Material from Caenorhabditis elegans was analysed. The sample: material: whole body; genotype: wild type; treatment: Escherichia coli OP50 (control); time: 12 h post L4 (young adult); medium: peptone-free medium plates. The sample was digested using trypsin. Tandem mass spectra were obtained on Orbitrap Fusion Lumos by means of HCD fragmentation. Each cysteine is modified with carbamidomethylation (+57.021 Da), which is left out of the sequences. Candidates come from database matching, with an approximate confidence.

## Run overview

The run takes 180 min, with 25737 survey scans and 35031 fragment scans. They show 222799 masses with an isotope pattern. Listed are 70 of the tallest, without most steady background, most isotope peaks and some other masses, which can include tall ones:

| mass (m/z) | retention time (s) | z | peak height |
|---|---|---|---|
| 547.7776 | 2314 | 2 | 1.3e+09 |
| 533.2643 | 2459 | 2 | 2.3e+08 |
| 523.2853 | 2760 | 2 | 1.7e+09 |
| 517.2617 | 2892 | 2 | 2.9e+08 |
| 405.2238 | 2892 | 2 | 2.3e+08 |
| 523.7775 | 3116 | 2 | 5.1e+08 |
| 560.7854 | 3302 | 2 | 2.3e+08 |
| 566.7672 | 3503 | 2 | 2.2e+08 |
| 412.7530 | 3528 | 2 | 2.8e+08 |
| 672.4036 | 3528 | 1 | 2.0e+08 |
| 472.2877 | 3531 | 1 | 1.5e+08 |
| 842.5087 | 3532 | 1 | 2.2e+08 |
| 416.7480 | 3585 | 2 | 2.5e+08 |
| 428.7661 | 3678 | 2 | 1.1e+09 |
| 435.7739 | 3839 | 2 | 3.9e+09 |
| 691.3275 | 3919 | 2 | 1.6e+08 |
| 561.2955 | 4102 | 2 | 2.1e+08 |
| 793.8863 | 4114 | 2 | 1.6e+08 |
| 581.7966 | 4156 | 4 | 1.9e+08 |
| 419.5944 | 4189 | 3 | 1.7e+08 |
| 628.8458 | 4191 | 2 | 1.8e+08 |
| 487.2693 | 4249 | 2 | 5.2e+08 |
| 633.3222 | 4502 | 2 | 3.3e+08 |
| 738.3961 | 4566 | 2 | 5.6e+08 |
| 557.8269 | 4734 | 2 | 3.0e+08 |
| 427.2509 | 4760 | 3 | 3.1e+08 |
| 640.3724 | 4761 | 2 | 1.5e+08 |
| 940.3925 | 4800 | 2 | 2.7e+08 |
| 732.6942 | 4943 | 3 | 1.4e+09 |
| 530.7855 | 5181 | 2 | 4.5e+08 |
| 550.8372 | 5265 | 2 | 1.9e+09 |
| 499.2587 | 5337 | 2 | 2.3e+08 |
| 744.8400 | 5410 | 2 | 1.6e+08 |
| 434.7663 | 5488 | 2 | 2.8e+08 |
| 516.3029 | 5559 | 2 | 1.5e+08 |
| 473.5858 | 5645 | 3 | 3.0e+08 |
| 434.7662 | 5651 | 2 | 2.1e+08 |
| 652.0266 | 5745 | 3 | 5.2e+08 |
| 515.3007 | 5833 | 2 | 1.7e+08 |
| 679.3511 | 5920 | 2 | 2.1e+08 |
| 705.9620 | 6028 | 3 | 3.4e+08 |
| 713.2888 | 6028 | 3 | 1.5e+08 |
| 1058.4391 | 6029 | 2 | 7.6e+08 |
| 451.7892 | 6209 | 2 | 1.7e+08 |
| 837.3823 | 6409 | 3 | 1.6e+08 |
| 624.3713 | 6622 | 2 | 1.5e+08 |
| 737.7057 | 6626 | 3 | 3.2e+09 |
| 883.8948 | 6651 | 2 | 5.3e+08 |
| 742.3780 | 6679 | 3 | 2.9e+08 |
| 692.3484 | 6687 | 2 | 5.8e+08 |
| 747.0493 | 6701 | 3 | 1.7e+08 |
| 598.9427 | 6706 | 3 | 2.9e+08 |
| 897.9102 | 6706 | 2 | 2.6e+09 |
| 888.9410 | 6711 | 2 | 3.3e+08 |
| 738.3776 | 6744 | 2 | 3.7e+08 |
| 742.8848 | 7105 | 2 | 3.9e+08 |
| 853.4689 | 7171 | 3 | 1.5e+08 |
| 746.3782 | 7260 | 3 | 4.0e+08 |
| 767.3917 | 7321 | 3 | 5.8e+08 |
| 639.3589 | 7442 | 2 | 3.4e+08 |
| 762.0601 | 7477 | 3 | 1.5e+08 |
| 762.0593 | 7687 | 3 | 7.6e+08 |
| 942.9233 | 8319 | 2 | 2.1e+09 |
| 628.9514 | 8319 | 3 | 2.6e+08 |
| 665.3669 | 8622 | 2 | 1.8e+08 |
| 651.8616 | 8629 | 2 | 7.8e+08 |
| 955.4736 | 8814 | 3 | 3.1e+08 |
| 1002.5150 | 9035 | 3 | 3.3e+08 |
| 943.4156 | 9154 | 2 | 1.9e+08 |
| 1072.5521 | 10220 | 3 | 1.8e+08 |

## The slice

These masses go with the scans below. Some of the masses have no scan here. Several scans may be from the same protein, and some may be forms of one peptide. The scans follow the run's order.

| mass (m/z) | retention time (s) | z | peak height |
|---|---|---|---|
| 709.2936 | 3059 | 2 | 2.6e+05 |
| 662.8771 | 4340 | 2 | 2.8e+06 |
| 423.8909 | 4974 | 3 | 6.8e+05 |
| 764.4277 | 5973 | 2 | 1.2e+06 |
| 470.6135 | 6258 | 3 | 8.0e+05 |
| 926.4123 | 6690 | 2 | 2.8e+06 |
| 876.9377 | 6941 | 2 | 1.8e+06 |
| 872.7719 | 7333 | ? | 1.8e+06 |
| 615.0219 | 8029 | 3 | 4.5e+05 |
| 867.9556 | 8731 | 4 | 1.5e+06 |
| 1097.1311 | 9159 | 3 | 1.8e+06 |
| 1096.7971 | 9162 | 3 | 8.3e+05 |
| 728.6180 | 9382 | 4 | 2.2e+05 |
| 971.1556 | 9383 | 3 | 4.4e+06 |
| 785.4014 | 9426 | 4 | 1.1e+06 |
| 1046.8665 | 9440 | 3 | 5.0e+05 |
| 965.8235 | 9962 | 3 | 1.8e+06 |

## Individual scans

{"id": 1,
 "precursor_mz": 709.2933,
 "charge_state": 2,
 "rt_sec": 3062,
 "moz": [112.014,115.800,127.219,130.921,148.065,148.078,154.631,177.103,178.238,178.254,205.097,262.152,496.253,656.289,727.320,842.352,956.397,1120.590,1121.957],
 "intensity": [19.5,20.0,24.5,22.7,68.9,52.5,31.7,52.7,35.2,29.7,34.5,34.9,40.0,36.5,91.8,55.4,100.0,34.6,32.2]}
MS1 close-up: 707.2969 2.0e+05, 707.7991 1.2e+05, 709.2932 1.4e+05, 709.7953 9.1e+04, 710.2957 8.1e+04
ID: GFEQNDACYASR (99%)
From: ShKT domain-containing protein (tyr-2, Q9XUS8)
Marked peaks:
| m/z | ion |
|---|---|
| 956.397 | y8 |
| 727.320 | y6 |
| 842.352 | y7 |
| 177.103 | a2 |
| 496.253 | y4 |
| 656.289 | y5 |
| 262.152 | y2 |
| 205.097 | b2 |

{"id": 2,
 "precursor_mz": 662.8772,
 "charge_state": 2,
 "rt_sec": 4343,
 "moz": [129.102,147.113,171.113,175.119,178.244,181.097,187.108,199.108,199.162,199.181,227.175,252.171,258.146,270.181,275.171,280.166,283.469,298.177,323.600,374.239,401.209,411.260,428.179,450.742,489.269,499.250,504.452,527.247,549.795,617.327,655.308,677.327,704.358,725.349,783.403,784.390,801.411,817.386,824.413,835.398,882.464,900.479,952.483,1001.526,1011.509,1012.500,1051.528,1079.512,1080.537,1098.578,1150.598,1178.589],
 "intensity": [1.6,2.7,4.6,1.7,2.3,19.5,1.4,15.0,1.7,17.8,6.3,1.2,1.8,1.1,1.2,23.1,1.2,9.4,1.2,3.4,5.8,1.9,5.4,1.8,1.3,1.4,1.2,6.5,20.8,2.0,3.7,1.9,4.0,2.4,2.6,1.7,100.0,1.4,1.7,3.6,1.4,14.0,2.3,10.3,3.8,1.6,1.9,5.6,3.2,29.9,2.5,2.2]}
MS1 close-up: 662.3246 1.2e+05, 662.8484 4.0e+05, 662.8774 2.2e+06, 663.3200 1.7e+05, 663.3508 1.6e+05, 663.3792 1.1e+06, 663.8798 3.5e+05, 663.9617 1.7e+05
ID: IIPTVPSQDVQK (99%)
From: Ground-like domain-containing protein (grd-6, A0A3P6MY87)
Marked peaks:
| m/z | ion |
|---|---|
| 801.411 | y7 |
| 1098.578 | y10 |
| 280.166 | internal-PTV-18 |
| 549.795 | y10^2 |
| 181.097 | internal-PT-18 |
| 199.181 | a2 |
| 199.108 | internal-PT |
| 900.479 | y8 |
| 1001.526 | y9 |
| 298.177 | internal-PTV |
| 527.247 | internal-PSQDV |
| 227.175 | b2 |
| 401.209 | y7^2 |
| 428.179 | internal-PSQD |
| 171.113 | internal-PT-28 |
| 704.358 | y6 |
| 655.308 | internal-PSQDVQ |
| 374.239 | y3 |
| 147.113 | y1 |
| 783.403 | y7-18 |
| 617.327 | y5 |
| 411.260 | internal-IPTV |
| 258.146 | y2-17 |
| 450.742 | y8^2 |
| 784.390 | y7-17 |
| 129.102 | y1-18 |
| 882.464 | y8-18 |
| 489.269 | y4 |
| 275.171 | y2 |

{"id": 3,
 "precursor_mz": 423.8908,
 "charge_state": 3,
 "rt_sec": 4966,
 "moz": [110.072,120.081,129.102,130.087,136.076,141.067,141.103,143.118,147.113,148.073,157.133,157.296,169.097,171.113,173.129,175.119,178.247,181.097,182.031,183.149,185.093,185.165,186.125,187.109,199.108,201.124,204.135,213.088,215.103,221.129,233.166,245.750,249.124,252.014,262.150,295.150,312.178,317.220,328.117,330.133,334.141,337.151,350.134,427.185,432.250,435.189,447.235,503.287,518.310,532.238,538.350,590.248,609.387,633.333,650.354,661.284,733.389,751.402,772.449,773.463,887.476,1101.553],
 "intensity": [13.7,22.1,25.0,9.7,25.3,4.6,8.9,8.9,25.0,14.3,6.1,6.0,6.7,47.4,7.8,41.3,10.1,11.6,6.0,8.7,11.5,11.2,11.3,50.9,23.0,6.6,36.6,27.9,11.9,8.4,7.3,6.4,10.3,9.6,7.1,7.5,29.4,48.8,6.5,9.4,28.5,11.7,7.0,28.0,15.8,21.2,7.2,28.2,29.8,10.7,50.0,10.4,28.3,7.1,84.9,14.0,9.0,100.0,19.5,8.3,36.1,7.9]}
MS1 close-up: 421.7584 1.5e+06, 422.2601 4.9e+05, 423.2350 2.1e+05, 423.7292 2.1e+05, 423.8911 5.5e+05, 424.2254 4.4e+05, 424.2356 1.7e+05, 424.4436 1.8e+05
ID: APDVDYALLHR (99%)
From: Putative carbonic anhydrase 5 (cah-5, Q10462)
Marked peaks:
| m/z | ion |
|---|---|
| 538.350 | y4 |
| 175.119 | y1 |
| 887.476 | y7 |
| 312.178 | y2 |
| 609.387 | y5 |
| 427.185 | internal-PDVD |
| 136.076 | Y immonium |
| 772.449 | y6 |
| 661.284 | b6 |
| 110.072 | H immonium |
| 590.248 | internal-PDVDY |
| 330.133 | internal-DVD |
| 141.103 | a2 |
| 295.150 | y2-17 |
| 350.134 | internal-DYA |
| 169.097 | b2 |

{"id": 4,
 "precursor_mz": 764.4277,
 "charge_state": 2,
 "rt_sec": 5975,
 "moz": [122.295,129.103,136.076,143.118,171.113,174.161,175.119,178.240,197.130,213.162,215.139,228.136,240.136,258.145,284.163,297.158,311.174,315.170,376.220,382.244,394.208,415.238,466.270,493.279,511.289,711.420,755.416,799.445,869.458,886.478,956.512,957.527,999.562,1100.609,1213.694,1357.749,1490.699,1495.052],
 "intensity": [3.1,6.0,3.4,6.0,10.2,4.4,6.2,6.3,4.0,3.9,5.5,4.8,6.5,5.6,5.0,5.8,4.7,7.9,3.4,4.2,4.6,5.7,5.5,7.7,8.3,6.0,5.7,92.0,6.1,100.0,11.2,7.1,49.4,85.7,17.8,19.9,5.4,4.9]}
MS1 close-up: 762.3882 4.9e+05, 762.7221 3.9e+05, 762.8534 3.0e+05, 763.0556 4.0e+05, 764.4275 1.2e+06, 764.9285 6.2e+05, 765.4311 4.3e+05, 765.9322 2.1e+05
ID: AVGSLTLSPINSNVR (99%)
From: J domain-containing protein (dnj-9, P91243)
Marked peaks:
| m/z | ion |
|---|---|
| 886.478 | y8 |
| 799.445 | y7 |
| 1100.609 | y10 |
| 999.562 | y9 |
| 1357.749 | y13 |
| 1213.694 | y11 |
| 171.113 | b2 |
| 511.289 | b6-18 |
| 315.170 | b4 |
| 240.136 | internal-GSL-18 |
| 175.119 | y1 |
| 869.458 | y8-17 |
| 143.118 | a2 |
| 297.158 | b4-18 |
| 258.145 | internal-GSL |
| 215.139 | internal-LT |
| 228.136 | b3 |
| 197.130 | internal-LT-18 |

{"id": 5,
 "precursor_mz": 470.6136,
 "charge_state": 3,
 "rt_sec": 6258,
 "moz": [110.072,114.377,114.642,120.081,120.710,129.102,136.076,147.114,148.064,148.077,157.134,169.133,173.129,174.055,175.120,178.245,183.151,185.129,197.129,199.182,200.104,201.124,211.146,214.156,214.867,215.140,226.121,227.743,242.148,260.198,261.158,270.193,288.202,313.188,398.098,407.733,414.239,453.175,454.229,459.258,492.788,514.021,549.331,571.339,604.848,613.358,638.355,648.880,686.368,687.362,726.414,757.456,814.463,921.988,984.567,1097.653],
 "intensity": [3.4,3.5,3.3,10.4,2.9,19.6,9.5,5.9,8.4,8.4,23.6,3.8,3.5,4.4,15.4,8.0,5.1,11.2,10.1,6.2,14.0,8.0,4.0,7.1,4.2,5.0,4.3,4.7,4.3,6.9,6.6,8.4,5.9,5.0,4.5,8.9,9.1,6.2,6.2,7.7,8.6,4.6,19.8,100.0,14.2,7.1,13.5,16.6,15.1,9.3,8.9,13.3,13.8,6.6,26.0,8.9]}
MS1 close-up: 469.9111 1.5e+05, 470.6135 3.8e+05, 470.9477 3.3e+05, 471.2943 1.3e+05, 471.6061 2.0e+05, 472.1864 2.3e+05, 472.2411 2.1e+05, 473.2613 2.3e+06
ID: LAQIGLKDPWIR (99%)
From: NADH dehydrogenase [ubiquinone] 1 beta subcomplex subunit 3 (ndub-3, Q18095)
Marked peaks:
| m/z | ion |
|---|---|
| 571.339 | y4 |
| 984.567 | y8 |
| 157.134 | a2 |
| 549.331 | y9^2 |
| 648.880 | y11^2 |
| 175.120 | y1 |
| 686.368 | y5 |
| 604.848 | y10-17^2 |
| 200.104 | internal-AQ |
| 814.463 | y6 |
| 185.129 | b2 |
| 414.239 | internal-GLKD |
| 407.733 | y6^2 |
| 1097.653 | y9 |
| 492.788 | y8^2 |
| 270.193 | y2-18 |
| 613.358 | y10^2 |
| 288.202 | y2 |
| 313.188 | b3 |

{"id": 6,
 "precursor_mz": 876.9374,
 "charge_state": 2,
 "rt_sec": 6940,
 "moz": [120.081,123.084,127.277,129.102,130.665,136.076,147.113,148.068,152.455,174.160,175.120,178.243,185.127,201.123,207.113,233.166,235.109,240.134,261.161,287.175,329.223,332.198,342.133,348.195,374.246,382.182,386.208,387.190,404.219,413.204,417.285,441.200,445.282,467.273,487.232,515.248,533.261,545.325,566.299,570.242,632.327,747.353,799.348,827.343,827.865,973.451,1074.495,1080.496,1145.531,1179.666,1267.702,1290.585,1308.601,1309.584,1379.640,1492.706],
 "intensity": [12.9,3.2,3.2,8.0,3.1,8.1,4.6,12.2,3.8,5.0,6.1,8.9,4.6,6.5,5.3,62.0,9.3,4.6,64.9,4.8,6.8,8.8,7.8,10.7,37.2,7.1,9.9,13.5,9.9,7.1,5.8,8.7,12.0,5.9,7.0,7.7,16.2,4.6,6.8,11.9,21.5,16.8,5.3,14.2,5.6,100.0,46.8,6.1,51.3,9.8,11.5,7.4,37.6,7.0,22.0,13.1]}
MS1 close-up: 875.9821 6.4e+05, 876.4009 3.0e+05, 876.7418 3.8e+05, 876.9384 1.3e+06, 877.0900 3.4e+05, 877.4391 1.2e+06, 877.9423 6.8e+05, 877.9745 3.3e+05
ID: FILAYATPEDVEQEK (99%)
From: Ground-like domain-containing protein (grd-6, A0A3P6MY87)
Marked peaks:
| m/z | ion |
|---|---|
| 973.451 | y8 |
| 261.161 | b2 |
| 233.166 | a2 |
| 1145.531 | y10 |
| 1074.495 | y9 |
| 1308.601 | y11 |
| 374.246 | b3 |
| 1379.640 | y12 |
| 632.327 | y5 |
| 747.353 | y6 |
| 533.261 | y4 |
| 387.190 | y3-17 |
| 1492.706 | y13 |
| 120.081 | F immonium |
| 445.282 | b4 |
| 570.242 | internal-PEDVE |
| 348.195 | internal-LAY |
| 386.208 | y3-18 |
| 404.219 | y3 |
| 235.109 | internal-AY |
| 441.200 | internal-PEDV |
| 136.076 | Y immonium |
| 129.102 | y1-18 |
| 342.133 | internal-PED |
| 515.248 | y4-18 |
| 1290.585 | y11-18 |
| 487.232 | y8^2 |
| 417.285 | a4 |
| 207.113 | internal-AY-28 |
| 147.113 | y1 |

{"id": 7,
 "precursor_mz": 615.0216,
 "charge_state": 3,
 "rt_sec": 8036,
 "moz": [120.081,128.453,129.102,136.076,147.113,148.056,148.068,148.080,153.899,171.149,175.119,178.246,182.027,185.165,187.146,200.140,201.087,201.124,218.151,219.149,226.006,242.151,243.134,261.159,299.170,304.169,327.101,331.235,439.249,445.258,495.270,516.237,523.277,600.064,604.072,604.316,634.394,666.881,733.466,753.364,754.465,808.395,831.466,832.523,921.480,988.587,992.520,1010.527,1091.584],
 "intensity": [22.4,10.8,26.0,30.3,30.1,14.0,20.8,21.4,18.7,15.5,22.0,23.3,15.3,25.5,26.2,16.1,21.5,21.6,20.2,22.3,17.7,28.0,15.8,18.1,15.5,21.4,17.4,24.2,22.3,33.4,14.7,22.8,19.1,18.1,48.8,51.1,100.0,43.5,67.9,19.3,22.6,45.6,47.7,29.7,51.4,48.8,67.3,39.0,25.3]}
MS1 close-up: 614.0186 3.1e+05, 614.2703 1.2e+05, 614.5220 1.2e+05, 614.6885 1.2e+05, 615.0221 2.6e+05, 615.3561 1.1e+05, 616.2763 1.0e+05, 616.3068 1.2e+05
ID: EALSRPDGLAVVGVFLAK at M+1 (90%)
From: Putative carbonic anhydrase 5 (cah-5, Q10462)
Marked peaks:
| m/z | ion |
|---|---|
| 634.394 | y6 |
| 733.466 | y7 |
| 992.520 | b10-18 |
| 921.480 | b9-18 |
| 808.395 | b8-18 |
| 1010.527 | b10 |
| 147.113 | y1 |
| 832.523 | y8 |
| 242.151 | internal-GLA |
| 129.102 | y1-18 |
| 1091.584 | b11-18 |
| 331.235 | y3 |
| 120.081 | F immonium |
| 201.124 | y2-17 |
| 201.087 | b2 |
| 218.151 | y2 |
| 200.140 | y2-18 |

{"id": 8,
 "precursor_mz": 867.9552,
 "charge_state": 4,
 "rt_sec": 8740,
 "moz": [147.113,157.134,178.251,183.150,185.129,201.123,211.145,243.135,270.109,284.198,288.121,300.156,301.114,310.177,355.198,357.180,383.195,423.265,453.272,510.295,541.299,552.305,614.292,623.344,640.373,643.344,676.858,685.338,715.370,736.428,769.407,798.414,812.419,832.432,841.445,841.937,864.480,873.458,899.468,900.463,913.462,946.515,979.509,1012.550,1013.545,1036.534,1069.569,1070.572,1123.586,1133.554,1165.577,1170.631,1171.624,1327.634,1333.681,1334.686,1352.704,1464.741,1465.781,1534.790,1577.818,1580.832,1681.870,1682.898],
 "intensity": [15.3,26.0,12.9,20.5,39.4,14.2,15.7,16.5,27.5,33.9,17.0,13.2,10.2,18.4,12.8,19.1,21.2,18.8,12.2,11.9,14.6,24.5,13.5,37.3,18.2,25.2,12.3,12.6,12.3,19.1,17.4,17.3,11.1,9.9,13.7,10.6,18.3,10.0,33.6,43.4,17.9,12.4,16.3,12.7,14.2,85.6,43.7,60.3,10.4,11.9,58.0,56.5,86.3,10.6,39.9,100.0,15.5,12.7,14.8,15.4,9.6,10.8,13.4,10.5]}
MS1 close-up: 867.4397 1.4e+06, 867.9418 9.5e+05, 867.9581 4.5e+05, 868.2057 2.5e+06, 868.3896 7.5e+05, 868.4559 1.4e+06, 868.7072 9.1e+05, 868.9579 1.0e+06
ID: AIVAGEVEPTKEQIDTPILEGLEGDQLAELYK (99%)
From: Nucleosome assembly protein 1-like 1 (nap-1, Q19007)
Marked peaks:
| m/z | ion |
|---|---|
| 1334.686 | b13-18 |
| 1036.534 | y9 |
| 1165.577 | y10 |
| 185.129 | b2 |
| 623.344 | y5 |
| 284.198 | b3 |
| 157.134 | a2 |
| 552.305 | y4 |
| 183.150 | internal-PI-28 |
| 357.180 | internal-QID |
| 736.428 | y6 |
| 423.265 | y3 |
| 310.177 | y2 |
| 864.480 | y7 |
| 640.373 | b7 |
| 769.407 | b8 |
| 243.135 | internal-LE |
| 979.509 | y8 |
| 211.145 | internal-PI |
| 1352.704 | b13 |
| 147.113 | y1 |
| 1465.781 | b14 |
| 541.299 | b6 |
| 841.445 | b16^2 |
| 1681.870 | b16 |
| 300.156 | internal-LEG |
| 1464.741 | y13 |
| 946.515 | b18^2 |
| 676.858 | b13^2 |
| 453.272 | internal-PILE |
| 510.295 | internal-PILEG |
| 1580.832 | b15 |
| 301.114 | internal-GDQ |
| 832.432 | b16-18^2 |
| 1577.818 | y14 |
Likely interfering peptide: EASIYTGITLAEYFR, charge 2, m/z 867.44; its peaks: b3 288.121, y4 614.292, y5 685.338, y6 798.414, y7 899.468, y8 1012.550, y9 1069.569, y11 1333.681

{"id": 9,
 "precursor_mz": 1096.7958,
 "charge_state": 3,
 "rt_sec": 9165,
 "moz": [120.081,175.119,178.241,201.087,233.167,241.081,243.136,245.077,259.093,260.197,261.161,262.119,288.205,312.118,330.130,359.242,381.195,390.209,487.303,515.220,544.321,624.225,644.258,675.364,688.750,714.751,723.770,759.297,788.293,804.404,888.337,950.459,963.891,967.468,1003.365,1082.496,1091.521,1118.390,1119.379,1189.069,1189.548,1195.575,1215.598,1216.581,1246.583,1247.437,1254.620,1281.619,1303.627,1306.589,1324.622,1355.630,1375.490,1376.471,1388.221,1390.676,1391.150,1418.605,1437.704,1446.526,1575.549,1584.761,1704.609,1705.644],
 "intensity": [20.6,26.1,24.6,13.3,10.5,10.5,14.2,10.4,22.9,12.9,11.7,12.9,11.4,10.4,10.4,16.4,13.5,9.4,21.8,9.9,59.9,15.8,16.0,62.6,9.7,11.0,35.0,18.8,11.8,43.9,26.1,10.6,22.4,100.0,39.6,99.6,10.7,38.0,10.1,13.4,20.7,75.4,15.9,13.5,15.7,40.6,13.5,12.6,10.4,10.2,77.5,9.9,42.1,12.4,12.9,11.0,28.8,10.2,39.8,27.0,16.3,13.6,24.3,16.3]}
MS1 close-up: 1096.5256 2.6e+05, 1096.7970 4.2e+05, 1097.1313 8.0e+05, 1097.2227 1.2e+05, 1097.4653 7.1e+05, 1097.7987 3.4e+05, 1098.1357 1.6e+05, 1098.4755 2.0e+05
ID: DERNEDEDDEQAEEFLELDYEMGQAIR (99%)
From: Nucleosome assembly protein 1-like 1 (nap-1, Q19007)
Marked peaks:
| m/z | ion |
|---|---|
| 967.468 | y8 |
| 1082.496 | y9 |
| 1324.622 | y11 |
| 1195.575 | y10 |
| 675.364 | y6 |
| 544.321 | y5 |
| 804.404 | y7 |
| 1375.490 | b11 |
| 1247.437 | b10 |
| 1437.704 | y12 |
| 1003.365 | b8 |
| 1118.390 | b9 |
| 723.770 | b12^2 |
| 1446.526 | b12 |
| 888.337 | b7 |
| 175.119 | y1 |
| 1704.609 | b14 |
| 259.093 | internal-EE |
| 487.303 | y4 |
| 120.081 | F immonium |
| 759.297 | b6 |
| 359.242 | y3 |
| 1575.549 | b13 |
| 644.258 | b5 |
| 624.225 | b10^2 |
| 243.136 | internal-LE |
| 1584.761 | y13 |
| 201.087 | internal-AE |
| 788.293 | b13^2 |
| 261.161 | internal-FL |
| 288.205 | y2 |
| 714.751 | b12-18^2 |
| 950.459 | y8-17 |
| 241.081 | internal-EE-18 |
| 233.167 | internal-FL-28 |
| 312.118 | internal-AEE-18 |
| 245.077 | b2 |
| 330.130 | internal-AEE |
| 515.220 | b4 |

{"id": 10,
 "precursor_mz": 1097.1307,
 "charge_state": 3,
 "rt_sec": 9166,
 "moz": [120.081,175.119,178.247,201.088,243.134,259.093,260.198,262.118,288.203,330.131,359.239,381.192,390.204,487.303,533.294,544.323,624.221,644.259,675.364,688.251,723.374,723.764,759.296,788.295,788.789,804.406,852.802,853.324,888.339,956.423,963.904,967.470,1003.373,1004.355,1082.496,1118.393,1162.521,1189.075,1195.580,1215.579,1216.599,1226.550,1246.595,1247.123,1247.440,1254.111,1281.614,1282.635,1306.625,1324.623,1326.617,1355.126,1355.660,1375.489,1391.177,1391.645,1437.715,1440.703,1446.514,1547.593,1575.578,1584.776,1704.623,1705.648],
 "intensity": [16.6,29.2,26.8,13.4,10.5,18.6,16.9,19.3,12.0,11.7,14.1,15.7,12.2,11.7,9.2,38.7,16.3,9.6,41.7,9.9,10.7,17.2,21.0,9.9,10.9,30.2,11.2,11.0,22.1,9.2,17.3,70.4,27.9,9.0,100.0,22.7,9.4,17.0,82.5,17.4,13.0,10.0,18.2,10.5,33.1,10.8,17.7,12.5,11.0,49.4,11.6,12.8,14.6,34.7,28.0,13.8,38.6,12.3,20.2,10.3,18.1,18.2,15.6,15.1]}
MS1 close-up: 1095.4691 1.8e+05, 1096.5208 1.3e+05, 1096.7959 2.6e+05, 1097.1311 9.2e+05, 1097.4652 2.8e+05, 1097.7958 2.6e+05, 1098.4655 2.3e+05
ID: DERNEDEDDEQAEEFLELDYEMGQAIR at M+1 (99%)
From: Nucleosome assembly protein 1-like 1 (nap-1, Q19007)
Marked peaks:
| m/z | ion |
|---|---|
| 1082.496 | y9 |
| 1195.580 | y10 |
| 967.470 | y8 |
| 1324.623 | y11 |
| 675.364 | y6 |
| 544.323 | y5 |
| 1437.715 | y12 |
| 1375.489 | b11 |
| 1247.440 | b10 |
| 804.406 | y7 |
| 175.119 | y1 |
| 1003.373 | b8 |
| 1118.393 | b9 |
| 888.339 | b7 |
| 759.296 | b6 |
| 1446.514 | b12 |
| 259.093 | internal-EE |
| 1584.776 | y13 |
| 1575.578 | b13 |
| 723.764 | b12^2 |
| 120.081 | F immonium |
| 624.221 | b10^2 |
| 1704.623 | b14 |
| 359.239 | y3 |
| 201.088 | internal-AE |
| 390.204 | internal-EFL |
| 288.203 | y2 |
| 330.131 | internal-AEE |
| 487.303 | y4 |
| 852.802 | b14^2 |
| 1306.625 | y11-18 |
| 243.134 | internal-LE |
| 788.295 | b13^2 |
| 688.251 | b11^2 |
| 644.259 | b5 |

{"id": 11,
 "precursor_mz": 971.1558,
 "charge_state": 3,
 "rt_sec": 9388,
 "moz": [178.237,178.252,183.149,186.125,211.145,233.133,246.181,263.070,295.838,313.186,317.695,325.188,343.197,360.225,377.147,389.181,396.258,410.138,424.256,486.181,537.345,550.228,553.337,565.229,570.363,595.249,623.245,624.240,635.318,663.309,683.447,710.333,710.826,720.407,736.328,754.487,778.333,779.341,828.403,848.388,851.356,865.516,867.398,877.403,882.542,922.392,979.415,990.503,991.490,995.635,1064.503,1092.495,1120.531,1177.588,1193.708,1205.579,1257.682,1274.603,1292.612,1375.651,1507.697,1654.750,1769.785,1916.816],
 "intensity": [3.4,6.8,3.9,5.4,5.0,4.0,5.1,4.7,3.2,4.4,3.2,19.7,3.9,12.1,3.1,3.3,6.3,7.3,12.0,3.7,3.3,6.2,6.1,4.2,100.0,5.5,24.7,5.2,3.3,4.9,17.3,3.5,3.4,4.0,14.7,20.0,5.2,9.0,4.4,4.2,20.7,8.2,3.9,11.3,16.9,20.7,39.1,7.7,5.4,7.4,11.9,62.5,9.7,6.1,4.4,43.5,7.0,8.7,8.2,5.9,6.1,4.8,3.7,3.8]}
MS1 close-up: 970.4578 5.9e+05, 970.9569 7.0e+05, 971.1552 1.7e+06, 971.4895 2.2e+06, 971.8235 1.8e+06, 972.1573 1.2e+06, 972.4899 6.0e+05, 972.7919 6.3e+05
ID: (ac)-ADQEHIDAGLLSTNFDM(ox)IQALPLNVK (99%)
From: Nucleosome assembly protein 1-like 1 (nap-1, Q19007)
Marked peaks:
| m/z | ion |
|---|---|
| 570.363 | y5 |
| 1092.495 | b10 |
| 1205.579 | b11 |
| 979.415 | b9 |
| 623.245 | b5 |
| 851.356 | b7 |
| 922.392 | b8 |
| 754.487 | y7 |
| 325.188 | internal-PLN |
| 683.447 | y6 |
| 882.542 | y8 |
| 736.328 | b6 |
| 360.225 | y3 |
| 424.256 | internal-PLNV |
| 1064.503 | a10 |
| 1274.603 | b12-18 |
| 865.516 | y8-17 |
| 1292.612 | b12 |
| 995.635 | y9 |
| 410.138 | internal-FDM(ox) |
| 1257.682 | y11 |
| 553.337 | y5-17 |
| 1507.697 | b14 |
| 1177.588 | a11 |
| 1375.651 | b13-18 |
| 595.249 | a5 |
| 246.181 | y2 |
| 211.145 | internal-LP |
| 1654.750 | b15 |
| 263.070 | internal-DM(ox) |
| 313.186 | internal-IQA |
| 183.149 | internal-LP-28 |
| 343.197 | y3-17 |
| 1916.816 | b17 |
| 1769.785 | b16 |
| 486.181 | b4 |
| 377.147 | internal-NFD |

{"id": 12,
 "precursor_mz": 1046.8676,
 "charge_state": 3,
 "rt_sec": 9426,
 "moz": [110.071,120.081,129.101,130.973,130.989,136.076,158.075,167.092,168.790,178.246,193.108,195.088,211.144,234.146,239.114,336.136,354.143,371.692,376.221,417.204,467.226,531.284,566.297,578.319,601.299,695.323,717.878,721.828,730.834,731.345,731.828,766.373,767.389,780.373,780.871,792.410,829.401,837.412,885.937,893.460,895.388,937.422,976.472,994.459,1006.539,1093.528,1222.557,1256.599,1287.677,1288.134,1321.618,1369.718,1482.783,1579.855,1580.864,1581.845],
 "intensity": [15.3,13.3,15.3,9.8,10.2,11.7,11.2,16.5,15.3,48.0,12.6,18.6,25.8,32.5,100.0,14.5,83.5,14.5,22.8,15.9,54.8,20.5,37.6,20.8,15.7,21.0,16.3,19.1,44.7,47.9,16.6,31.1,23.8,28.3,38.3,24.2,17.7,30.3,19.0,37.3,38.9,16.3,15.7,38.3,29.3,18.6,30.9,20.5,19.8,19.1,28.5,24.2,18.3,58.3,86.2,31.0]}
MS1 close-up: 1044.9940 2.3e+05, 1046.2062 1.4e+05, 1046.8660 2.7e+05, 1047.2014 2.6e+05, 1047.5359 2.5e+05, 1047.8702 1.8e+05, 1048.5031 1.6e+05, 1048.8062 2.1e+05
ID: THDLVAEAIEEHDVPILSYLTDVTTAASK (99%)
From: Nucleosome assembly protein 1-like 1 (nap-1, Q19007)
Marked peaks:
| m/z | ion |
|---|---|
| 239.114 | b2 |
| 1580.864 | y15 M+1 |
| 354.143 | b3 |
| 1579.855 | y15 |
| 467.226 | b4 |
| 730.834 | b13^2 |
| 780.871 | b14^2 M+1 |
| 566.297 | b5 |
| 893.460 | y9 |
| 234.146 | y2 |
| 766.373 | b7 |
| 837.412 | b8 |
| 1006.539 | y10 |
| 780.373 | b14^2 |
| 211.144 | internal-PI |
| 792.410 | y8 |
| 1369.718 | y13 |
| 376.221 | y4 |
| 578.319 | y6 |
| 721.828 | b13-18^2 |
| 1482.783 | y14 |
| 976.472 | b18-18^2 |
| 110.071 | H immonium |
| 129.101 | y1-18 |
| 336.136 | b3-18 |
| 136.076 | Y immonium |

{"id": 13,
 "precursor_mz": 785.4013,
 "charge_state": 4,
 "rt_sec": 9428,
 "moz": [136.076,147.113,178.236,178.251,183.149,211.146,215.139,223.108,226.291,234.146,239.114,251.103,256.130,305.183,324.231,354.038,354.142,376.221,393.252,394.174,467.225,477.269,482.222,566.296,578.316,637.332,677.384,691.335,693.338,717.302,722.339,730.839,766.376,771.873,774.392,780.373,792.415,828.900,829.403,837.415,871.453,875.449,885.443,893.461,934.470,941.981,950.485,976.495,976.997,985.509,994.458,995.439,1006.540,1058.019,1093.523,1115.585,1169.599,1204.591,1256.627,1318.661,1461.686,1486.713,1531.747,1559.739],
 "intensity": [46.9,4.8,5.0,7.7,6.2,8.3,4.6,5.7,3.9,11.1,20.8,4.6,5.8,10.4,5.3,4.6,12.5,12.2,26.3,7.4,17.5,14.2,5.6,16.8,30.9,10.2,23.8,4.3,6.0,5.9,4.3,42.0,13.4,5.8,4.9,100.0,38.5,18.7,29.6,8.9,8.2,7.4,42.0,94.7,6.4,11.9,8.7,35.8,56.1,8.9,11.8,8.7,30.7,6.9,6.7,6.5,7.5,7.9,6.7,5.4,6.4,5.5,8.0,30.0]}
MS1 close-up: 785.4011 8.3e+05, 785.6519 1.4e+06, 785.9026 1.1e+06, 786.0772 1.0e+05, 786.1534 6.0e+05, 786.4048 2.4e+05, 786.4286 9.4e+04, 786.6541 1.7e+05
The same neutral mass as scan 12, in a different charge state and at about the same time. Shared peaks include that scan's b13^2, b14^2, y2, y4, y6, y8, y9 and y10.
ID: THDLVAEAIEEHDVPILSYLTDVTTAASK (99%)
From: Nucleosome assembly protein 1-like 1 (nap-1, Q19007)
Marked peaks:
| m/z | ion |
|---|---|
| 780.373 | b14^2 |
| 893.461 | y9 |
| 976.997 | b18-18^2 M+1 |
| 136.076 | Y immonium |
| 885.443 | b16^2 |
| 730.839 | b13^2 |
| 792.415 | y8 |
| 976.495 | b18-18^2 |
| 578.316 | y6 |
| 1006.540 | y10 |
| 1559.739 | b14 |
| 829.403 | b15^2 M+1 |
| 677.384 | y7 |
| 239.114 | b2 |
| 828.900 | b15^2 |
| 467.225 | b4 |
| 566.296 | b5 |
| 477.269 | y5 |
| 766.376 | b7 |
| 354.142 | b3 |
| 376.221 | y4 |
| 941.981 | b17^2 |
| 234.146 | y2 |
| 305.183 | y3 |
| 637.332 | b6 |
| 985.509 | b18^2 |
| 837.415 | b8 |
| 211.146 | internal-PI |
| 1531.747 | a14 |
| 1169.599 | y11 |
| 875.449 | y9-18 |
| 1058.019 | b19-18^2 |
| 183.149 | internal-PI-28 |
| 223.108 | internal-SY-28 |
| 324.231 | internal-PIL |
| 147.113 | y1 |
| 251.103 | internal-SY |
| 215.139 | internal-LT |

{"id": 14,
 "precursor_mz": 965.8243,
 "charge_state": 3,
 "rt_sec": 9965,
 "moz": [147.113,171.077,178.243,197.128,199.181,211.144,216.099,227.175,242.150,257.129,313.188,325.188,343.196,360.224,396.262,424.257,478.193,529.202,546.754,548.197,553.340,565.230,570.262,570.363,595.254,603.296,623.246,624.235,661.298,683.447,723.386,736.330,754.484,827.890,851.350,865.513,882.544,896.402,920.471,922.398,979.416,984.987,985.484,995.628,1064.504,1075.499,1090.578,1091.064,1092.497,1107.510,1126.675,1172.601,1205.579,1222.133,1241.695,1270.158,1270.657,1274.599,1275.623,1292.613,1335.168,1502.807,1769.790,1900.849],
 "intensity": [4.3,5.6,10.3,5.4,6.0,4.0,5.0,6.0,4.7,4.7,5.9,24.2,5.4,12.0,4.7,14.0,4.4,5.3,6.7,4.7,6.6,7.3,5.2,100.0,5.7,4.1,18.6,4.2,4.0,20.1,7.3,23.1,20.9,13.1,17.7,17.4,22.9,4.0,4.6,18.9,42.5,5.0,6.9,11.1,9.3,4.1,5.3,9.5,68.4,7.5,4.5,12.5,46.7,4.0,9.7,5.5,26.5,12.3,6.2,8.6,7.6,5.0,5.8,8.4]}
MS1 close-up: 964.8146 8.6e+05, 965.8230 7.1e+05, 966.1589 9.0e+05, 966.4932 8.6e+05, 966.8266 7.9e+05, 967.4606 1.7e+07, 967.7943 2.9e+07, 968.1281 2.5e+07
Against scan 11, the neutral mass is about 15.99 Da lighter. Shared peaks include that scan's b12, b16, y3, y5, y6, y7, y8 and y9. Moved by the same mass: that scan's b17 to 1900.849, y11 to 1241.695.
ID: (ac)-ADQEHIDAGLLSTNFDMIQALPLNVK (99%)
From: Nucleosome assembly protein 1-like 1 (nap-1, Q19007)
Marked peaks:
| m/z | ion |
|---|---|
| 570.363 | y5 |
| 1092.497 | b10 |
| 1205.579 | b11 |
| 979.416 | b9 |
| 325.188 | internal-PLN |
| 736.330 | b6 |
| 882.544 | y8 |
| 754.484 | y7 |
| 683.447 | y6 |
| 922.398 | b8 |
| 623.246 | b5 |
| 851.350 | b7 |
| 865.513 | y8-17 |
| 424.257 | internal-PLNV |
| 827.890 | b15^2 |
| 1274.599 | b12-18 |
| 360.224 | y3 |
| 995.628 | y9 |
| 1241.695 | y11 |
| 1064.504 | a10 |
| 1292.613 | b12 |
| 1900.849 | b17 |
| 546.754 | b10^2 |
| 553.340 | y5-17 |
| 227.175 | internal-LL |
| 199.181 | internal-LL-28 |
| 313.188 | internal-IQA |
| 1769.790 | b16 |
| 1270.158 | y23^2 |
| 343.196 | y3-17 |
| 216.099 | internal-TN |
| 1502.807 | y13 |
| 242.150 | internal-IQ |
| 1126.675 | y10 |
| 478.193 | internal-TNFD |
| 147.113 | y1 |
| 603.296 | b11^2 |
| 211.144 | internal-LP |

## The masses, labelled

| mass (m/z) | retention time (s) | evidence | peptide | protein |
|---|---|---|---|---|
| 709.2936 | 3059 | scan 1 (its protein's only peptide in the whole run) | GFEQNDACYASR | tyr-2 (rests on one peptide) |
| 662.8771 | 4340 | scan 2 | IIPTVPSQDVQK | grd-6 |
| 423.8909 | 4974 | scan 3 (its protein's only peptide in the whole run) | APDVDYALLHR | cah-5 (rests on one peptide) |
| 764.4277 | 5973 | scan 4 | AVGSLTLSPINSNVR | dnj-9 |
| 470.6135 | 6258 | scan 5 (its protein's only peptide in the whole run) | LAQIGLKDPWIR | ndub-3 (rests on one peptide) |
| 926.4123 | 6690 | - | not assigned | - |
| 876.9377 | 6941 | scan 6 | FILAYATPEDVEQEK | grd-6 |
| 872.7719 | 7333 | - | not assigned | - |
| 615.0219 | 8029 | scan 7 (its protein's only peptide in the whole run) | EALSRPDGLAVVGVFLAK at M+1 | cah-5 (rests on one peptide) |
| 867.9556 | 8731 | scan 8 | AIVAGEVEPTKEQIDTPILEGLEGDQLAELYK | nap-1 |
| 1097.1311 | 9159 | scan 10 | DERNEDEDDEQAEEFLELDYEMGQAIR at M+1 | nap-1 |
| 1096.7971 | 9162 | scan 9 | DERNEDEDDEQAEEFLELDYEMGQAIR | nap-1 |
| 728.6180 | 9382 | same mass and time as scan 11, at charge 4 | (ac)-ADQEHIDAGLLSTNFDM(ox)IQALPLNVK | nap-1 |
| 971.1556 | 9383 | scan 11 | (ac)-ADQEHIDAGLLSTNFDM(ox)IQALPLNVK | nap-1 |
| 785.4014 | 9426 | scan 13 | THDLVAEAIEEHDVPILSYLTDVTTAASK | nap-1 |
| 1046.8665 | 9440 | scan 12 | THDLVAEAIEEHDVPILSYLTDVTTAASK | nap-1 |
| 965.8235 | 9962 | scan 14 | (ac)-ADQEHIDAGLLSTNFDMIQALPLNVK | nap-1 |

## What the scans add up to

- Scans 2 and 6: 2 peptides of Ground-like domain-containing protein (grd-6, A0A3P6MY87). These scans cover residues 568-594 of its 614 residues.
- Scans 3 and 7: 2 peptides of Putative carbonic anhydrase 5 (cah-5, Q10462). These scans cover residues 56-66 and 154-171 of its 310 residues.
- Scans 8, 9, 10, 11, 12, 13 and 14: 4 peptides of Nucleosome assembly protein 1-like 1 (nap-1, Q19007). These scans cover residues 2-27, 71-102, 123-151 and 251-277 of its 316 residues.